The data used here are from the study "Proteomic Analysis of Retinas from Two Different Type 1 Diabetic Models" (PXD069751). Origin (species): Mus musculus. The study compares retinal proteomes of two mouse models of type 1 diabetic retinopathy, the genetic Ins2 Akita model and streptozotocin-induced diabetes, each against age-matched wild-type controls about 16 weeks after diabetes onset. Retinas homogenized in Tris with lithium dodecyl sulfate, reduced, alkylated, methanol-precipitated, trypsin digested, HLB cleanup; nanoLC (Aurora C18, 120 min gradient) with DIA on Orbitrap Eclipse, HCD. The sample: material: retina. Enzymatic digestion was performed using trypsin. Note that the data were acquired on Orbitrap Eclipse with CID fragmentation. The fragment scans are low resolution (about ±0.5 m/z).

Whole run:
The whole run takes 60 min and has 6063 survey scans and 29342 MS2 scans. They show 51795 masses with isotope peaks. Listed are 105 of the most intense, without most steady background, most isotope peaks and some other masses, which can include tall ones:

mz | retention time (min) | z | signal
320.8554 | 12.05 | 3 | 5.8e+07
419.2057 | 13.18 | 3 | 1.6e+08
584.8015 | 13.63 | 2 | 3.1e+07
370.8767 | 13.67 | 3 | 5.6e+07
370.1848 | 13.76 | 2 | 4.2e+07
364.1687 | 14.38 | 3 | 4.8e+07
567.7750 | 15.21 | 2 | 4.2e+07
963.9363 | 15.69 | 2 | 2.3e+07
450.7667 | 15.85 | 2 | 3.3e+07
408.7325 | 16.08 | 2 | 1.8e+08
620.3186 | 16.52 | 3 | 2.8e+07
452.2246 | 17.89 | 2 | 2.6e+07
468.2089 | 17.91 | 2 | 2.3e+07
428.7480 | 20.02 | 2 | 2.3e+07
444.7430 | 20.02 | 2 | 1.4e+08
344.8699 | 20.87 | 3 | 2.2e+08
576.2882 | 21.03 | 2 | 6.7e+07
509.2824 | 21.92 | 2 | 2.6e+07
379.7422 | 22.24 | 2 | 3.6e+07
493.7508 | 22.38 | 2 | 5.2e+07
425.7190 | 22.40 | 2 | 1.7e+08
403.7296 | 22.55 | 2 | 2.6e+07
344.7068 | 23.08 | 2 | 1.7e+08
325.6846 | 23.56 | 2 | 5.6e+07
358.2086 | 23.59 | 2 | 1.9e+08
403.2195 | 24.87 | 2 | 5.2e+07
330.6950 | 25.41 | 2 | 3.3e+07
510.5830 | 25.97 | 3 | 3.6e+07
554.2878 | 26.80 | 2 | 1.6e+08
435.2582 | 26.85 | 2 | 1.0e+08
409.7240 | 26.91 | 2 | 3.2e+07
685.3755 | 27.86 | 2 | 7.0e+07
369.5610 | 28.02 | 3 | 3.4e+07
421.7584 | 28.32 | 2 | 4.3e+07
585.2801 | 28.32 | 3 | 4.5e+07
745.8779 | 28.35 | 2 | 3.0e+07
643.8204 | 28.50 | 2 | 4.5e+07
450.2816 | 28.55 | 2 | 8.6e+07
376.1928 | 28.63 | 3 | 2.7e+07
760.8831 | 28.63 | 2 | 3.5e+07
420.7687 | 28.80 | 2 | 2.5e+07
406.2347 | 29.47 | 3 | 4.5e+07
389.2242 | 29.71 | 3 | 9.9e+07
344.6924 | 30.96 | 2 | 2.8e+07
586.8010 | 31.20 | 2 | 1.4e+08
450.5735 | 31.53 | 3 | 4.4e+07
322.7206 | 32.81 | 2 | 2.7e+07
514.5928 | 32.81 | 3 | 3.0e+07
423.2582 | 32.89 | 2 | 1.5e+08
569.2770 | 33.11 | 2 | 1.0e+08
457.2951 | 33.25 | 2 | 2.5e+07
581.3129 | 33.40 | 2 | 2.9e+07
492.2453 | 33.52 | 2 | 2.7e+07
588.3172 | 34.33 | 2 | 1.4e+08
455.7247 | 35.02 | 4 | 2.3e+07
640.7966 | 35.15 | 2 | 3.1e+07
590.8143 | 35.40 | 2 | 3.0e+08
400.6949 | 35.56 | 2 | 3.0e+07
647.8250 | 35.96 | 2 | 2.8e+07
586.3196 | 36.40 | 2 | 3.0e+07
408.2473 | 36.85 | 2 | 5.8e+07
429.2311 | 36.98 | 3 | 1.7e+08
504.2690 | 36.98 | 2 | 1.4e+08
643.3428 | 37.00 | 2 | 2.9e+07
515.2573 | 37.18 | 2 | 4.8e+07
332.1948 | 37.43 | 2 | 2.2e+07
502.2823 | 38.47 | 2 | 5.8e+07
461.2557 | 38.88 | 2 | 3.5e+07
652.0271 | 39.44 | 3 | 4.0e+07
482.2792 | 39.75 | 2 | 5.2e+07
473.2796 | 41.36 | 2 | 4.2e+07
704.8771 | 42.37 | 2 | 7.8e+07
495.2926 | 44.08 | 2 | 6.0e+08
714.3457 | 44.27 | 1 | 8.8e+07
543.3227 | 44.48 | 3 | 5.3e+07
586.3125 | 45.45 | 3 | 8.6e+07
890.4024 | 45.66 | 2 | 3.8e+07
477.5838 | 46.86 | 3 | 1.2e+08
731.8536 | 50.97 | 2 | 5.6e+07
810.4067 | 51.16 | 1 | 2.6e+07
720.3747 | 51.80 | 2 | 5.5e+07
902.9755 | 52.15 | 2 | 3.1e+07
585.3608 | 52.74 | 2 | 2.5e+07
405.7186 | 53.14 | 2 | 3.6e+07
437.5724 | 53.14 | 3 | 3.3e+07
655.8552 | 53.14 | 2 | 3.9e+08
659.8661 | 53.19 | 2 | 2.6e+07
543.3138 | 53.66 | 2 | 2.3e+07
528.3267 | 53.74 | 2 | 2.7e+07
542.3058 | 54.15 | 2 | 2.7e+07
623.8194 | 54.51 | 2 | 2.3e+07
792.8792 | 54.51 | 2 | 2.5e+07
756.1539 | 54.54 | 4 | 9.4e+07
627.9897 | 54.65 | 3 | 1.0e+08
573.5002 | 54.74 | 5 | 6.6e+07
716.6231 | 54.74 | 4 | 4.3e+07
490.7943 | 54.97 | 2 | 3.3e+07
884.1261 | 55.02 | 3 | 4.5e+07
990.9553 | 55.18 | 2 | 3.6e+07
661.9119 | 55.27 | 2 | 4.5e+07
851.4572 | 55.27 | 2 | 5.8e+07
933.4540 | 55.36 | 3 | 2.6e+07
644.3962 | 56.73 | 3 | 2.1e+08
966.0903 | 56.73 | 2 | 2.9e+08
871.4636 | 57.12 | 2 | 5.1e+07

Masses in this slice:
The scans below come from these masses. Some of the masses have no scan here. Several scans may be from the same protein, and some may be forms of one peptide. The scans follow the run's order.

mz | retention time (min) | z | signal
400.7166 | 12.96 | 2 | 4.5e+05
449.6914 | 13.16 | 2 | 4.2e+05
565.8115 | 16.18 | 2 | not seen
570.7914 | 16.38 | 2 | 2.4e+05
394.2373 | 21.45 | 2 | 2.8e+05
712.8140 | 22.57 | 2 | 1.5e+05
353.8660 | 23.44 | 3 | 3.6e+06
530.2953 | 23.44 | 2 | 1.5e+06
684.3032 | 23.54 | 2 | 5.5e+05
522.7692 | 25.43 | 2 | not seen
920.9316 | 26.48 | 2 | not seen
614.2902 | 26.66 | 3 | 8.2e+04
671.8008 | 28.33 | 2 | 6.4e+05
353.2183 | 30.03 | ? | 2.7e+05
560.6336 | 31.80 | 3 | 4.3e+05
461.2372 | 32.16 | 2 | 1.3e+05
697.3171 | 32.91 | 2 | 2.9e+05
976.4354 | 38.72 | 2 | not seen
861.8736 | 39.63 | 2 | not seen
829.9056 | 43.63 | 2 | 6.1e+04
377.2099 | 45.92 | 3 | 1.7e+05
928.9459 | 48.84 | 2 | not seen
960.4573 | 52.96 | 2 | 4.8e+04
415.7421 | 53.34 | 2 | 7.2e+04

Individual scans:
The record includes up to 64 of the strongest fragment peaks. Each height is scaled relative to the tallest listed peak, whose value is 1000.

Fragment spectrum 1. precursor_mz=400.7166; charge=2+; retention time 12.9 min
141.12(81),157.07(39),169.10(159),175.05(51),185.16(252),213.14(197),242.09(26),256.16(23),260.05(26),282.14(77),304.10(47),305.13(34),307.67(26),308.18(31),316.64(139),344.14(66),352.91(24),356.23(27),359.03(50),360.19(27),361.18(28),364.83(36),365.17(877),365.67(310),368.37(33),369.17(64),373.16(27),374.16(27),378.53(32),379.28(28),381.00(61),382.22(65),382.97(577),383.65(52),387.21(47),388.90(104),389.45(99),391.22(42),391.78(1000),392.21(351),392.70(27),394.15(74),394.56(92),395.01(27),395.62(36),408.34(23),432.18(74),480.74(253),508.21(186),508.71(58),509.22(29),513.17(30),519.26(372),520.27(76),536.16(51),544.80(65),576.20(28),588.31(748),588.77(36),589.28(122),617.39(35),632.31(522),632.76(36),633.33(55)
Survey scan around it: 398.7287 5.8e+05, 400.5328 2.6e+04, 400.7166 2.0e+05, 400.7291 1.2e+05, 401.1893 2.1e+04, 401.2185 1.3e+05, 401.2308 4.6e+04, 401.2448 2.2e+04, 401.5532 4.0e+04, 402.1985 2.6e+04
Peaks accounted for: {"141.12": "a2", "157.07": "y1-H2O", "169.10": "b2", "175.05": "y1", "282.14": "b3", "304.10": "y2", "316.64": "y5++", "365.17": "y6++", "369.17": "b4", "391.78": "p-H2O++", "432.18": "y3", "519.26": "y4", "520.27": "y4 M+1", "632.31": "y5"}
Call: APLSQER
Est. probability: 0.99
Runners-up: none in contention
From: Basigin (Bsg, P18572)

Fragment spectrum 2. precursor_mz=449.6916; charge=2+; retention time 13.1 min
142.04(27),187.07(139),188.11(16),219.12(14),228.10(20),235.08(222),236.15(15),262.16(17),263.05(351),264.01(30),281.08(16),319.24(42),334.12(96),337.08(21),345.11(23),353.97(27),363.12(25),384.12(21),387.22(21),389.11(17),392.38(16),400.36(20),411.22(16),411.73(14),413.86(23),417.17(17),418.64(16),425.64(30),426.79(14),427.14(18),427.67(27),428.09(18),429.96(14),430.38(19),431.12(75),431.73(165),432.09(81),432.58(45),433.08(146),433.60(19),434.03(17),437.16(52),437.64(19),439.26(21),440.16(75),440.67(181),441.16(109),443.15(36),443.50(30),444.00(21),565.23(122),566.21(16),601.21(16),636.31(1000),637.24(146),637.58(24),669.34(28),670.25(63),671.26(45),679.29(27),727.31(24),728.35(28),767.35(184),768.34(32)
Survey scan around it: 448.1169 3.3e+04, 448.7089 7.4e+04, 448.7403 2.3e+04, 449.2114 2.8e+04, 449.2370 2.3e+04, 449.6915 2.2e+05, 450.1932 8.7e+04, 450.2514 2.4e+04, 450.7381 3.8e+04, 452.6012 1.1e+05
Peaks accounted for: {"235.08": "a2", "263.05": "b2", "334.12": "b3", "345.11": "y3-H2O", "363.12": "y3", "384.12": "y7++", "431.12": "b4-H2O", "432.09": "b4-NH3 or y4-H2O", "440.67": "p-H2O++", "565.23": "y5", "566.21": "y5 M+1", "636.31": "y6", "637.24": "b6", "767.35": "y7", "768.34": "y7 M+1"}
Call: MMADSTSR
Est. probability: 0.98
Runners-up: none in contention
From: V-type proton ATPase catalytic subunit A (Atp6v1a, P50516)

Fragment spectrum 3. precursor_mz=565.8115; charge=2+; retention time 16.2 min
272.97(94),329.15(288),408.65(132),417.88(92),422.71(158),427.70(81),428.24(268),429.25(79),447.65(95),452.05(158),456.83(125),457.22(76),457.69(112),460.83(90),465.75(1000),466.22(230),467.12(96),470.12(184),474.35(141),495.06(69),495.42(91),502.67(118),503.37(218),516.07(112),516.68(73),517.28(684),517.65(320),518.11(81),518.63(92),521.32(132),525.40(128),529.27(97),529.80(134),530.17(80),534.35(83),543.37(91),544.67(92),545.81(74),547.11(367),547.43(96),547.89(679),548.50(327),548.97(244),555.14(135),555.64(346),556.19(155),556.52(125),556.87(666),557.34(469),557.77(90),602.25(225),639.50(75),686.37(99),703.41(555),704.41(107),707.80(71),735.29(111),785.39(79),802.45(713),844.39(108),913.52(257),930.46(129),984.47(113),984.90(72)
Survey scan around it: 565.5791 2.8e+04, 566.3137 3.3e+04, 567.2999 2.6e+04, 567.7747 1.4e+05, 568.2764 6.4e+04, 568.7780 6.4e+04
Peaks accounted for: {"329.15": "b3", "428.24": "b4", "429.25": "b4 M+1", "457.22": "y4-NH3", "465.75": "y8++", "474.35": "y4", "529.27": "b5", "556.87": "p-H2O++", "602.25": "y5", "639.50": "b6-H2O", "686.37": "y6-NH3", "703.41": "y6", "704.41": "y6 M+1", "802.45": "y7", "913.52": "b8", "930.46": "y8", "984.47": "b9"}
Call: SLQVTQQQAK
Est. probability: 0.99
Runners-up: none in contention
From: Rootletin (Crocc, Q8CJ40)

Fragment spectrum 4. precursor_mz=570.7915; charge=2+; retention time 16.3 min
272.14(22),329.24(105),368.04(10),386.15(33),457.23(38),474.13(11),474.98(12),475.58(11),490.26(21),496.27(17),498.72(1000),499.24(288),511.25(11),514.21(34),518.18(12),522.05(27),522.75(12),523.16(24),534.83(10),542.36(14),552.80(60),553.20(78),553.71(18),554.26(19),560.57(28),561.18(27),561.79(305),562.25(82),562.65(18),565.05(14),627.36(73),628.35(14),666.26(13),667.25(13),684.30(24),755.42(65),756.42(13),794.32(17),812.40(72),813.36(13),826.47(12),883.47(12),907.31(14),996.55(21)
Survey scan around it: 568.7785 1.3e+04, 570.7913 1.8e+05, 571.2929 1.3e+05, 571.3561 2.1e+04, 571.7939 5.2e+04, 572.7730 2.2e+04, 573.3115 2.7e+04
Peaks accounted for: {"329.24": "y3", "386.15": "b4", "498.72": "y10++", "561.79": "p-H2O++", "755.42": "y8", "756.42": "y8 M+1", "812.40": "b9", "813.36": "b9 M+1", "996.55": "y10"}
Call: SGLQGSQGPPGR
Est. probability: 0.85
Runners-up: other (prob. 0.15)
From: Collagen alpha-5(VI) chain (Col6a5, A6H584)

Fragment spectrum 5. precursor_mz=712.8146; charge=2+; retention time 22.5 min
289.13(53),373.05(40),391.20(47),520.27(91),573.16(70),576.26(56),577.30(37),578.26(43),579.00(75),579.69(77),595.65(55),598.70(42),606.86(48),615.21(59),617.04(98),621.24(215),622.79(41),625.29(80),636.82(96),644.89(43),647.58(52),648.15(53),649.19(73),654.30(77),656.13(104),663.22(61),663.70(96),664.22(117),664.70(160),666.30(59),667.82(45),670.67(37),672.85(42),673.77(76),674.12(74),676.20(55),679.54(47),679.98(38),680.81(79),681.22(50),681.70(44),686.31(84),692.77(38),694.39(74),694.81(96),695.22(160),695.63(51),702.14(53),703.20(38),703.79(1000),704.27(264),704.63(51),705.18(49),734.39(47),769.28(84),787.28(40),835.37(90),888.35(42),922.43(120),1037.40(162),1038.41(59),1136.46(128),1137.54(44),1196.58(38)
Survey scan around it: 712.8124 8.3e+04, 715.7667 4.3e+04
Peaks accounted for: {"289.13": "b2", "373.05": "y3-H2O", "391.20": "y3", "520.27": "y4", "573.16": "b5-NH3", "621.24": "y5", "663.22": "a6", "674.12": "b6-NH3", "703.79": "p-H2O++", "734.39": "y6", "787.28": "b7-NH3", "835.37": "y7", "888.35": "b8-NH3", "922.43": "y8", "1037.40": "y9", "1038.41": "y9 M+1", "1136.46": "y10", "1137.54": "y10 M+1"}
Call: QC(+57.02)VDSTLTEEDK
Est. probability: 0.99
Runners-up: none in contention
From: ABPA20 (Scgb1b20, E9PWZ2)

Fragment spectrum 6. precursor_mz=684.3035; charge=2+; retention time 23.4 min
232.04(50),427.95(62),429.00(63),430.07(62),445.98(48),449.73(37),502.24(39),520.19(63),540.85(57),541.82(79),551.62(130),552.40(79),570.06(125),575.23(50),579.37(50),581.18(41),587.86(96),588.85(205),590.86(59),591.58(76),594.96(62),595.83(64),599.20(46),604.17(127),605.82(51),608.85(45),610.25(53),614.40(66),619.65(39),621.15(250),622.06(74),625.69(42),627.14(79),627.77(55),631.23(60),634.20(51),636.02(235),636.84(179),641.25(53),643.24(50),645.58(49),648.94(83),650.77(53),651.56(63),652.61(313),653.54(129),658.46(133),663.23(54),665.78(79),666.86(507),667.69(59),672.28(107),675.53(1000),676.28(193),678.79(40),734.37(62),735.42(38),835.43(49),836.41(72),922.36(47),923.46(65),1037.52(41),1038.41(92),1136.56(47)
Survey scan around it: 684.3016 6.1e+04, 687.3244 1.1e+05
Compared with scan 5, this peptide measures about 57.02 Da lighter. The peaks in common include that scan's y4, y5, y6, y7, y8, y9 and y10. Moved by the same mass: scan 5's b2 to 232.04.
Peaks accounted for: {"232.04": "b2", "429.00": "b4-NH3", "502.24": "y4-H2O", "520.19": "y4", "604.17": "y5-NH3", "621.15": "y5", "622.06": "y5 M+1", "634.20": "b6", "675.53": "p-H2O++", "734.37": "y6", "735.42": "y6 M+1", "835.43": "y7", "922.36": "y8", "1037.52": "y9", "1136.56": "y10"}
Call: QCVDSTLTEEDK
Est. probability: 0.99
Runners-up: none in contention
From: ABPA20 (Scgb1b20, E9PWZ2)

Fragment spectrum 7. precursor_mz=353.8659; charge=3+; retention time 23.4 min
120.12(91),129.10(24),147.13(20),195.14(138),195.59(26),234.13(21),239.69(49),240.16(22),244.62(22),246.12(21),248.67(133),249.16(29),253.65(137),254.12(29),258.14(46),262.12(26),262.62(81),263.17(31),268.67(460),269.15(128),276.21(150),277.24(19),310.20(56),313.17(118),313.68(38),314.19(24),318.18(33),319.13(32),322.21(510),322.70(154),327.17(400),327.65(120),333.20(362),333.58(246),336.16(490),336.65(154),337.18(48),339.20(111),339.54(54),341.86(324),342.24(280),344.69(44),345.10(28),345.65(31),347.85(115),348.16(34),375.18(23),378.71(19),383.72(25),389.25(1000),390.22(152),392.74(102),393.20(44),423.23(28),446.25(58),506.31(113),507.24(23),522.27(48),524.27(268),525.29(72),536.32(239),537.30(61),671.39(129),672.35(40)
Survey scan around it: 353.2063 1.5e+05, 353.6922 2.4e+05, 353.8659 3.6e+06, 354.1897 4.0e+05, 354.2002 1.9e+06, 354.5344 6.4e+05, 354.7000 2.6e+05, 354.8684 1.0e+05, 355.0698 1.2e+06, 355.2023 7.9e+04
Peaks accounted for: {"120.12": "immonium F", "129.10": "y1-H2O", "147.13": "y1", "195.14": "y3++", "253.65": "b5-H2O++", "258.14": "y2-H2O", "262.62": "b5++", "268.67": "y4++", "276.21": "y2", "322.21": "b3", "327.17": "b6-H2O++", "336.16": "b6++", "347.85": "p-H2O+++", "389.25": "y3", "390.22": "y3 M+1", "392.74": "b7++", "423.23": "b4", "506.31": "b5-H2O", "507.24": "b5-H2O M+1", "524.27": "b5", "525.29": "b5 M+1", "536.32": "y4", "537.30": "y4 M+1", "671.39": "b6", "672.35": "b6 M+1"}
Call: IHATTFIEK
Est. probability: 0.99
Runners-up: none in contention
From: ABPA20 (Scgb1b20, E9PWZ2)

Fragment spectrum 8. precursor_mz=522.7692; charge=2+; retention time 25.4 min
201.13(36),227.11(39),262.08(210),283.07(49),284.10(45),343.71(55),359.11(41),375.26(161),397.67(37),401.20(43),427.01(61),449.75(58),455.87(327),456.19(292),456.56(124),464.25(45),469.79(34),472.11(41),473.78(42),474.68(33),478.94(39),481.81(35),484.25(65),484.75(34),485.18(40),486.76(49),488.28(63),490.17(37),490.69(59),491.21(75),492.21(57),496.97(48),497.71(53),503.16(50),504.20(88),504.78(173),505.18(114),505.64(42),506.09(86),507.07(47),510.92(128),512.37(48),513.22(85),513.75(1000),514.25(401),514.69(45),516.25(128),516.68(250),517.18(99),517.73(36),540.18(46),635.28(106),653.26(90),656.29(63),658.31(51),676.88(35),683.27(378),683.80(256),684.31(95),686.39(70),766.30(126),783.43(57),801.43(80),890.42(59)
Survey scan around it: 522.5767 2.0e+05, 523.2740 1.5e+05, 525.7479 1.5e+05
Peaks accounted for: {"227.11": "b2-NH3", "262.08": "y2", "343.71": "y6++", "359.11": "b3", "375.26": "y3", "401.20": "y7++", "456.19": "b4", "488.28": "y4", "513.75": "p-H2O++", "540.18": "b5-NH3", "653.26": "b6-NH3", "686.39": "y6", "766.30": "b7-NH3", "801.43": "y7"}
Call: QDDPTLISR
Est. probability: 0.99
Runners-up: none in contention
From: L-dopachrome tautomerase (Dct, P29812)

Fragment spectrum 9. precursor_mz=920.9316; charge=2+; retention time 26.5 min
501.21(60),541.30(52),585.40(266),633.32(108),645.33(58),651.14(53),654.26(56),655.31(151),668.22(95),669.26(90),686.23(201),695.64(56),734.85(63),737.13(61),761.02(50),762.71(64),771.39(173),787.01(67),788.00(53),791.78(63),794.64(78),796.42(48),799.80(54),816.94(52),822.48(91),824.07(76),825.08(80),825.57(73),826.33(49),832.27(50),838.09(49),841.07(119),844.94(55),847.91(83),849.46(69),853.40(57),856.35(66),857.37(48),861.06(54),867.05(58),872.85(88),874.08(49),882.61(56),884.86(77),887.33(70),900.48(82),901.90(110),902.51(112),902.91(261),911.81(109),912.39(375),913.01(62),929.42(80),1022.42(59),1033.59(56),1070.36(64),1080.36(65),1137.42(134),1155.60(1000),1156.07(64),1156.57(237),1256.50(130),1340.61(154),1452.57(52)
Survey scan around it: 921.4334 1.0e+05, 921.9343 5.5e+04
Peaks accounted for: {"501.21": "b5", "541.30": "b6-NH3", "585.40": "y5", "633.32": "y12-H2O++", "668.22": "b7-H2O", "686.23": "b7", "771.39": "y7", "911.81": "p-H2O++", "929.42": "y9", "1070.36": "b11", "1155.60": "y11", "1256.50": "b13", "1340.61": "y13", "1452.57": "b15"}
Call: PSDSNGQPEGTGEPVELK
Est. probability: 0.90
Runners-up: none in contention
From: Lens fiber major intrinsic protein (Mip, P51180)

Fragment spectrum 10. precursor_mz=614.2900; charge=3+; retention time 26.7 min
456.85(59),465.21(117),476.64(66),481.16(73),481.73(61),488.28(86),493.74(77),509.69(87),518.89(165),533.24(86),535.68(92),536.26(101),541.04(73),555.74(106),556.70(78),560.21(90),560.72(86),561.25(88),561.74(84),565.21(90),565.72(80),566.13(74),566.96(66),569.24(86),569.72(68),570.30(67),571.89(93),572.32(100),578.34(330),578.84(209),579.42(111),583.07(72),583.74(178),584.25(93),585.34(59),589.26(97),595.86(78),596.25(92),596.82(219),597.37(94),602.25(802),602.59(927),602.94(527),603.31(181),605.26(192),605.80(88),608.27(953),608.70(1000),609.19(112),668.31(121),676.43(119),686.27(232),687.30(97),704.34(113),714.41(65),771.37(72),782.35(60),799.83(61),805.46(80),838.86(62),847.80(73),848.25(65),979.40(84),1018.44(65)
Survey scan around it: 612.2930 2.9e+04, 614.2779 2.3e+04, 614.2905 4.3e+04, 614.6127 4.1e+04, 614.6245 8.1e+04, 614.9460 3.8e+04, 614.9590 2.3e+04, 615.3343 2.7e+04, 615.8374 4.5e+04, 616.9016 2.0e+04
Peaks accounted for: {"465.21": "y9++", "488.28": "y4", "535.68": "b11++", "578.34": "y11++", "608.70": "p-H2O+++", "668.31": "b7-H2O or b14-H2O++", "686.27": "b7", "687.30": "b7 M+1", "714.41": "y6", "782.35": "b16-H2O++"}
Call: PSDSNGQPEGTGEPVELK
Est. probability: 0.90
Runners-up: none in contention
From: Lens fiber major intrinsic protein (Mip, P51180)

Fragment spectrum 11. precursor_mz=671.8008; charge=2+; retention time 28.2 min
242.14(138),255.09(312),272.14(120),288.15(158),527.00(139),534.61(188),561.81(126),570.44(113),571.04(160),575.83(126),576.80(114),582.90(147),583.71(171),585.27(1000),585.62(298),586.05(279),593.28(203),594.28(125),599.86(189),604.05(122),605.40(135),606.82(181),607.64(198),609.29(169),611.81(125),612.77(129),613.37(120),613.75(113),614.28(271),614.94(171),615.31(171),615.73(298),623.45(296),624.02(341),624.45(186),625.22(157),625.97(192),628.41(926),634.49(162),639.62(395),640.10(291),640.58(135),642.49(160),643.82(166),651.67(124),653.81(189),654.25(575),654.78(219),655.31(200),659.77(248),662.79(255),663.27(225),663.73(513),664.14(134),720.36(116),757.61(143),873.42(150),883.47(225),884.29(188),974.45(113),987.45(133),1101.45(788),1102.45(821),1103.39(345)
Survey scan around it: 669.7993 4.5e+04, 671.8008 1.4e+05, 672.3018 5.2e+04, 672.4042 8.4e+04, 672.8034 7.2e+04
Peaks accounted for: {"242.14": "b2", "288.15": "y2", "623.45": "b5", "662.79": "p-H2O++", "663.73": "p-NH3++", "720.36": "y6", "883.47": "y7", "1101.45": "y9"}
Call: IQDCYSEESIR
Est. probability: 0.50
Runners-up: other (prob. 0.50)
From: ABPBG7 (Scgb2b7, D3YYY1), if the peptide is right

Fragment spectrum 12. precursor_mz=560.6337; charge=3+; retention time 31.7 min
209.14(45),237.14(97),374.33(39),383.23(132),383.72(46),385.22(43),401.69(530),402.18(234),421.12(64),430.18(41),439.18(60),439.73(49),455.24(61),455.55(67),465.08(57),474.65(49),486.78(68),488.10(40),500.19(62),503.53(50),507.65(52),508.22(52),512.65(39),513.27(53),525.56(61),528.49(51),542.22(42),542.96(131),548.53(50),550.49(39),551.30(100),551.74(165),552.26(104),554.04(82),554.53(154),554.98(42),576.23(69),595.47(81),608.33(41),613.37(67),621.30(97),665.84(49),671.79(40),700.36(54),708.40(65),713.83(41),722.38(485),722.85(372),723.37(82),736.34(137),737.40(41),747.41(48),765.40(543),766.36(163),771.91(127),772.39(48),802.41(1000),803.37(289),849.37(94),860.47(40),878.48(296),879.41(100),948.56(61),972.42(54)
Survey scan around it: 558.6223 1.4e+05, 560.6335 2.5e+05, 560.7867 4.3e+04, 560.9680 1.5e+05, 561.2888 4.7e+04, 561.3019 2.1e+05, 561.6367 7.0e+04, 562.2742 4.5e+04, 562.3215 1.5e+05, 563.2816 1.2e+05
Peaks accounted for: {"209.14": "a2", "237.14": "b2", "383.23": "b8++", "401.69": "y6++", "439.18": "y3", "439.73": "b9++", "486.78": "y8++", "554.53": "p-H2O+++", "576.23": "y4", "621.30": "b12++", "665.84": "y12++", "708.40": "b7", "722.38": "y13++", "747.41": "b8-H2O", "765.40": "b8", "766.36": "b8 M+1", "771.91": "y14++", "802.41": "y6", "803.37": "y6 M+1", "860.47": "b9-H2O", "878.48": "b9", "879.41": "b9 M+1", "972.42": "y8"}
Call: HVLSGTLGIPEHTYR
Est. probability: 0.99
Runners-up: none in contention
From: Thy-1 membrane glycoprotein (Thy1, P01831)

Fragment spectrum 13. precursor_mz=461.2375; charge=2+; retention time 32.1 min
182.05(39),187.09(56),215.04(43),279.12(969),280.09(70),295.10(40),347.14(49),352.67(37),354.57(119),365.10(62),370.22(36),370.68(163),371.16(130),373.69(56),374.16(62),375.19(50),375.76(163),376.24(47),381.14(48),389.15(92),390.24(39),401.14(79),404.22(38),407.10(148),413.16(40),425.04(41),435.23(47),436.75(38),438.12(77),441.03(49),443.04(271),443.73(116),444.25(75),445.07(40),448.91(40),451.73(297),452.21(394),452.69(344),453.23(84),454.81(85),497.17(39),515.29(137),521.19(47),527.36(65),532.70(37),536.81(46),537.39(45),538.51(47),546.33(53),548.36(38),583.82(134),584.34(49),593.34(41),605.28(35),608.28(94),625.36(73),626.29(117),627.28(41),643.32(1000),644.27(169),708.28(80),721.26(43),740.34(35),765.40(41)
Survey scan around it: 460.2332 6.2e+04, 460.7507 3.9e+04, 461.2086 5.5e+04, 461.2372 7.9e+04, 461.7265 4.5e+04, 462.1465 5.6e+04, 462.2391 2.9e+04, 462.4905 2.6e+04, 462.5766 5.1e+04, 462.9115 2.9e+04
Peaks accounted for: {"182.05": "y1", "279.12": "y2", "389.15": "y3-H2O", "401.14": "b4", "407.10": "y3", "452.21": "p-H2O++", "497.17": "b5-H2O", "515.29": "b5", "521.19": "y4", "608.28": "y5", "625.36": "b6-H2O", "626.29": "b6-NH3", "627.28": "b6-NH3 M+1", "643.32": "b6", "644.27": "b6 M+1", "721.26": "y6", "740.34": "b7"}
Call: VTLSNQPY
Est. probability: 0.99
Runners-up: none in contention
From: Thy-1 membrane glycoprotein (Thy1, P01831)

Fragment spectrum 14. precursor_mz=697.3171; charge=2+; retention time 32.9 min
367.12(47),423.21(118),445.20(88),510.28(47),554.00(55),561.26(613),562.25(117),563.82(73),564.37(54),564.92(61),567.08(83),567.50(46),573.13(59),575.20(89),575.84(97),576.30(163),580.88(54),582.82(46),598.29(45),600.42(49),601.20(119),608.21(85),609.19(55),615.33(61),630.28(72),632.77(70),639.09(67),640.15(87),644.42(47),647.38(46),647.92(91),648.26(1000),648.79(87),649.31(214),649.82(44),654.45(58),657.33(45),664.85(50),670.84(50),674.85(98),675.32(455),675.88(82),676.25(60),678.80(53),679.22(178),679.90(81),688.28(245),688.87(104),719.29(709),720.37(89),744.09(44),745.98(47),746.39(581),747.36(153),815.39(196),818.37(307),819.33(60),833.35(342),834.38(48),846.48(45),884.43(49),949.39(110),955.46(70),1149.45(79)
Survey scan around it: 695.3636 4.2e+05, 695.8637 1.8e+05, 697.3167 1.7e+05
Peaks accounted for: {"445.20": "b4", "561.26": "y4", "562.25": "y4 M+1", "575.20": "y10++", "576.30": "b5", "630.28": "y5-H2O", "648.26": "y5", "657.33": "b6-H2O", "675.32": "b6", "688.28": "p-H2O++", "719.29": "y6", "720.37": "y6 M+1", "746.39": "b7", "747.36": "b7 M+1", "815.39": "b8-H2O", "818.37": "y7", "819.33": "y7 M+1", "833.35": "b8", "834.38": "b8 M+1", "949.39": "y8", "1149.45": "y10"}
Call: IMEAMVASPEC(+57.02)R
Est. probability: 0.99
Runners-up: none in contention
From: a variant or close relative of ABPBG7 (Scgb2b7, D3YYY1)

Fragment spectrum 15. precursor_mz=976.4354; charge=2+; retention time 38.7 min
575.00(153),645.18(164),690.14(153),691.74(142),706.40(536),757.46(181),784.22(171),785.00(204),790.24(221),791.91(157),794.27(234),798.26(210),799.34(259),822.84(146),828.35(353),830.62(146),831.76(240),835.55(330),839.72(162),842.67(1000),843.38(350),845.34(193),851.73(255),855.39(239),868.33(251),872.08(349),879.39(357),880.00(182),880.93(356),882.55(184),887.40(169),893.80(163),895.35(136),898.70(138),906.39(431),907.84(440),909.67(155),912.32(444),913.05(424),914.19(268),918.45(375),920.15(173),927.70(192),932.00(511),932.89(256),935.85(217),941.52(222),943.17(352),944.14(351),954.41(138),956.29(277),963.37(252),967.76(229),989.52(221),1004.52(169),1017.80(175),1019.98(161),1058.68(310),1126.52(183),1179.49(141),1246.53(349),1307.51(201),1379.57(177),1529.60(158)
Peaks accounted for: none made
Call: none found

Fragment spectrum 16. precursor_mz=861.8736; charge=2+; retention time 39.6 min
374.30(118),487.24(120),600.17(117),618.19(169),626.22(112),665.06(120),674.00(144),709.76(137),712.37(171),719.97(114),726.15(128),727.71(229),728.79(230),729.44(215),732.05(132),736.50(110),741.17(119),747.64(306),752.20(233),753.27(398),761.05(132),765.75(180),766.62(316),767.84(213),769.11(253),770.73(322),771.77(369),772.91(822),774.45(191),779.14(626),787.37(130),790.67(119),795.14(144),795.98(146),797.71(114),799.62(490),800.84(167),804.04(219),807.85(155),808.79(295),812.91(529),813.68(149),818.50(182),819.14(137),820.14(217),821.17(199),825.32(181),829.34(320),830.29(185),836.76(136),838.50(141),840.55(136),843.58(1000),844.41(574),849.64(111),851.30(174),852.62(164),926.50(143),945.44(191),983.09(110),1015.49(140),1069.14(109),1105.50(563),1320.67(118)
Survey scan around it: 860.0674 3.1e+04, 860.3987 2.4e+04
Peaks accounted for: {"374.30": "y4", "487.24": "y5", "600.17": "b5-H2O or y6", "618.19": "b5", "712.37": "y7-NH3", "729.44": "y7", "761.05": "b6-NH3", "844.41": "y8", "945.44": "y9", "1105.50": "y10"}
Call: NEC(+57.02)DVC(+57.02)TDELLGAAR
Est. probability: 0.90
Runners-up: none in contention
From: L-dopachrome tautomerase (Dct, P29812)

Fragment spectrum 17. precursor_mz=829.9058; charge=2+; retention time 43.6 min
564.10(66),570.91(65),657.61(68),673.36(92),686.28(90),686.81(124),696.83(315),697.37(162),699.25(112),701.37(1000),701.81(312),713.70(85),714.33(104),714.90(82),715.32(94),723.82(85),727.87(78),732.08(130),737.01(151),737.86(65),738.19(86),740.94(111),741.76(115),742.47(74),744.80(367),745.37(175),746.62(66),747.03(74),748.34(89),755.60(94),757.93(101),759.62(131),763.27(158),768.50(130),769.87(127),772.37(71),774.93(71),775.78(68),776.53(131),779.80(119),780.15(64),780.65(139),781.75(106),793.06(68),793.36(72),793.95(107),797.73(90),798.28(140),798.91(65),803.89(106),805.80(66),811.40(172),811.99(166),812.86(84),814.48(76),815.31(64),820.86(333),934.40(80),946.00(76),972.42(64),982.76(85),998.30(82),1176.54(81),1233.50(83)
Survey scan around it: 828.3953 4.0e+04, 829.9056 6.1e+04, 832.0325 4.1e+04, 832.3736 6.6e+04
Peaks accounted for: {"673.36": "b7", "697.37": "y6", "701.37": "y13++", "744.80": "y14++", "820.86": "p-H2O++", "934.40": "a10", "1176.54": "b12", "1233.50": "y11"}
Call: GLSPAC(+57.02)SDSSTLTLIH
Est. probability: 0.60
Runners-up: other (prob. 0.40)
From: Rootletin (Crocc, Q8CJ40), if the peptide is right

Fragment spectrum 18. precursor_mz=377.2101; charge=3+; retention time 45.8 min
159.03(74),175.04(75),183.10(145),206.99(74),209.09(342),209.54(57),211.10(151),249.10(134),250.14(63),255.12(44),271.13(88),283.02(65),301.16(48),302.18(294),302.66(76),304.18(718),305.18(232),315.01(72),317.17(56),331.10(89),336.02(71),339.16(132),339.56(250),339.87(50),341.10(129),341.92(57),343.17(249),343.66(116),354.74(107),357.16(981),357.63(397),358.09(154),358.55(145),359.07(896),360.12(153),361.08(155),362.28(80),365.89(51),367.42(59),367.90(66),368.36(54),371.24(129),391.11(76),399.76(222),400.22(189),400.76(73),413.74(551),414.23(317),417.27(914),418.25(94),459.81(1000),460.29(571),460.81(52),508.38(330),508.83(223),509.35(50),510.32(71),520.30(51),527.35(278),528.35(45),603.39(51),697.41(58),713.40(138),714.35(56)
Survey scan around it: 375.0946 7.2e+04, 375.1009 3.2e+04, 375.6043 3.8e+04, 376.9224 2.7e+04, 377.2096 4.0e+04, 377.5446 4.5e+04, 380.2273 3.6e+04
Peaks accounted for: {"159.03": "immonium W", "175.04": "y1", "209.09": "y3++", "301.16": "b2", "302.18": "y4++", "304.18": "y2", "357.16": "b5++", "359.07": "y5++", "371.24": "p-H2O+++", "400.22": "y3-NH3", "413.74": "b6++", "414.23": "b3", "417.27": "y3", "418.25": "y3 M+1", "527.35": "b4", "528.35": "b4 M+1", "603.39": "y4", "713.40": "b5", "714.35": "b5 M+1"}
Call: YHLLWLER
Est. probability: 0.99
Runners-up: none in contention
From: L-dopachrome tautomerase (Dct, P29812)

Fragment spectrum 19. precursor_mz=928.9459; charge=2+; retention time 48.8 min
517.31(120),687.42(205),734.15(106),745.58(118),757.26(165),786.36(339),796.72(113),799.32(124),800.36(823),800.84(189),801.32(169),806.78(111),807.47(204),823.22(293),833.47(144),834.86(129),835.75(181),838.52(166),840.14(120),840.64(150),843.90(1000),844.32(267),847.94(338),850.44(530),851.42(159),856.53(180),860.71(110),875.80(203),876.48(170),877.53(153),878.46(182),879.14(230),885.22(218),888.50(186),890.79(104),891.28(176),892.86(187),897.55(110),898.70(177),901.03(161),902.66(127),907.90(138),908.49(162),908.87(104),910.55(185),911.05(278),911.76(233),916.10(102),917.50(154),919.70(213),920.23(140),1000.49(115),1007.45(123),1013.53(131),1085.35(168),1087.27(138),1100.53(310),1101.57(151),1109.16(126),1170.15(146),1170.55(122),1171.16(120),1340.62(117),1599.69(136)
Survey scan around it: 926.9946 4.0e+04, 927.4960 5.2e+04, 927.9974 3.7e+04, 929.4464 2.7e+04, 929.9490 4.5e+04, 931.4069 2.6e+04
Peaks accounted for: {"517.31": "y4", "687.42": "y6", "757.26": "b7", "800.36": "y13++", "843.90": "y14++", "844.32": "b8", "850.44": "y7", "851.42": "y7 M+1", "920.23": "p-H2O++", "1007.45": "b9", "1013.53": "y8", "1100.53": "y9", "1101.57": "y9 M+1", "1170.55": "b10", "1340.62": "b12", "1599.69": "y13"}
Call: VASPEC(+57.02)LSYYGLDNIR
Est. probability: 0.99
Runners-up: none in contention
From: ABPBG7 (Scgb2b7, D3YYY1)

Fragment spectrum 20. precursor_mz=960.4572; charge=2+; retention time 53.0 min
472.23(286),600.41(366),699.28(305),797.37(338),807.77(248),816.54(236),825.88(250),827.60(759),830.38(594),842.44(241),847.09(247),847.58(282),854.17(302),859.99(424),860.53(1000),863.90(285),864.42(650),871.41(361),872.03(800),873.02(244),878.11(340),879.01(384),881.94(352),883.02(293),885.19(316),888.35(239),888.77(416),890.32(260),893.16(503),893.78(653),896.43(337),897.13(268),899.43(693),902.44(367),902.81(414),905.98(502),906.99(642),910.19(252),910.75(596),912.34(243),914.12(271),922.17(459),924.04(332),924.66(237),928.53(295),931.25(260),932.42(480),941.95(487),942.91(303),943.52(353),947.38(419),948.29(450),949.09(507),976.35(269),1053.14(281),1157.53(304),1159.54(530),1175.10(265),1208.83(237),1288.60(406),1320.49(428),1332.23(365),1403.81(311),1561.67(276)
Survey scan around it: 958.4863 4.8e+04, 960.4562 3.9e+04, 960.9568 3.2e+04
Peaks accounted for: {"472.23": "y4", "600.41": "y5", "699.28": "y6", "830.38": "y7", "943.52": "y8", "1159.54": "y10", "1288.60": "y11", "1320.49": "b12", "1403.81": "y12", "1561.67": "b14"}
Call: SQGMLDESELMVQLPDK
Est. probability: 0.90
Runners-up: none in contention
From: Cyclic nucleotide-gated channel beta-1 (Cngb1, E1AZ71)

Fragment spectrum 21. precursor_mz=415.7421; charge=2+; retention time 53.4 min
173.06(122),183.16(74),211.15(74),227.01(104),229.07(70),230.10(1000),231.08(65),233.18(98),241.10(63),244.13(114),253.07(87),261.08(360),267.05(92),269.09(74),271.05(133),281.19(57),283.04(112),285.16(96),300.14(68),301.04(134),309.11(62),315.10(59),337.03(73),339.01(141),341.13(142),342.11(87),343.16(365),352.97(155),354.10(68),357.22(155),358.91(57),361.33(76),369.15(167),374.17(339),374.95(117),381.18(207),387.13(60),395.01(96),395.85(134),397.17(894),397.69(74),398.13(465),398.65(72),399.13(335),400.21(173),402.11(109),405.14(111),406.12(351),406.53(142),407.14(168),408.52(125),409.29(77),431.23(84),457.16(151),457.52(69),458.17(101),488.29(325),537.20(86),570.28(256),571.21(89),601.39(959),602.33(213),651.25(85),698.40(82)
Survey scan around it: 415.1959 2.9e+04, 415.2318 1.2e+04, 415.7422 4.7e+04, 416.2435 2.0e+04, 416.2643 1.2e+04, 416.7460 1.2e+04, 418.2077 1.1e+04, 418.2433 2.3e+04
Peaks accounted for: {"230.10": "y2", "233.18": "a2", "261.08": "b2", "343.16": "y3", "374.17": "b3", "400.21": "y4", "431.23": "b4", "457.16": "y5", "488.29": "b5", "570.28": "y6", "571.21": "y6 M+1", "601.39": "b6", "602.33": "b6 M+1", "698.40": "b7"}
Call: LFIGGLPN
Est. probability: 0.99
Runners-up: none in contention
From: Splicing factor U2AF 65 kDa subunit (U2af2, P26369)

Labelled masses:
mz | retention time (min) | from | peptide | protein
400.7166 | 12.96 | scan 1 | APLSQER | Bsg
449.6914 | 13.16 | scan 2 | MMADSTSR | Atp6v1a
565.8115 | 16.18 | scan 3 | SLQVTQQQAK | Crocc
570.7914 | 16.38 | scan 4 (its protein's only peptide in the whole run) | SGLQGSQGPPGR | Col6a5 (rests on one peptide)
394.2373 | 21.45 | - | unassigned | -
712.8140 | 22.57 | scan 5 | QC(+57.02)VDSTLTEEDK | Scgb1b20
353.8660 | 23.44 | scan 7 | IHATTFIEK | Scgb1b20
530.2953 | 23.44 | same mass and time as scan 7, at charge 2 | IHATTFIEK | Scgb1b20
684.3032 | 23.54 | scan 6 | QCVDSTLTEEDK | Scgb1b20
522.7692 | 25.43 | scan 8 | QDDPTLISR | Dct
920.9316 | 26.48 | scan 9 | PSDSNGQPEGTGEPVELK | Mip
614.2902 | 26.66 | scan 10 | PSDSNGQPEGTGEPVELK | Mip
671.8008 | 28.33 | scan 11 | IQDCYSEESIR (uncertain) | Scgb2b7, if the peptide is right
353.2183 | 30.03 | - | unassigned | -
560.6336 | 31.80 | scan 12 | HVLSGTLGIPEHTYR | Thy1
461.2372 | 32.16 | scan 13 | VTLSNQPY | Thy1
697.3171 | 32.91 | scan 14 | IMEAMVASPEC(+57.02)R | a variant or close relative of Scgb2b7
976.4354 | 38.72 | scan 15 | unassigned | -
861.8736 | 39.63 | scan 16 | NEC(+57.02)DVC(+57.02)TDELLGAAR | Dct
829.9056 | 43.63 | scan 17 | GLSPAC(+57.02)SDSSTLTLIH (uncertain) | Crocc, if the peptide is right
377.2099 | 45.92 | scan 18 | YHLLWLER | Dct
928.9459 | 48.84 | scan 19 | VASPEC(+57.02)LSYYGLDNIR | Scgb2b7
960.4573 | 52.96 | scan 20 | SQGMLDESELMVQLPDK | Cngb1
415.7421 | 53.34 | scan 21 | LFIGGLPN | U2af2

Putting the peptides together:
- Scans 5, 6 and 7: 2 peptides of ABPA20 (Scgb1b20, E9PWZ2). These scans cover residues 66-86 of its 93 residues.
- Scans 8, 16 and 18: 3 peptides of L-dopachrome tautomerase (Dct, P29812). These scans cover residues 222-229 and 252-275 of its 517 residues.
- Scans 12 and 13: 2 peptides of Thy-1 membrane glycoprotein (Thy1, P01831). These scans cover residues 62-76 and 79-86 of its 162 residues.
- Scans 14 and 19: 2 peptides of ABPBG7 (Scgb2b7, D3YYY1) or of its close relatives. Scan 11 may belong here too.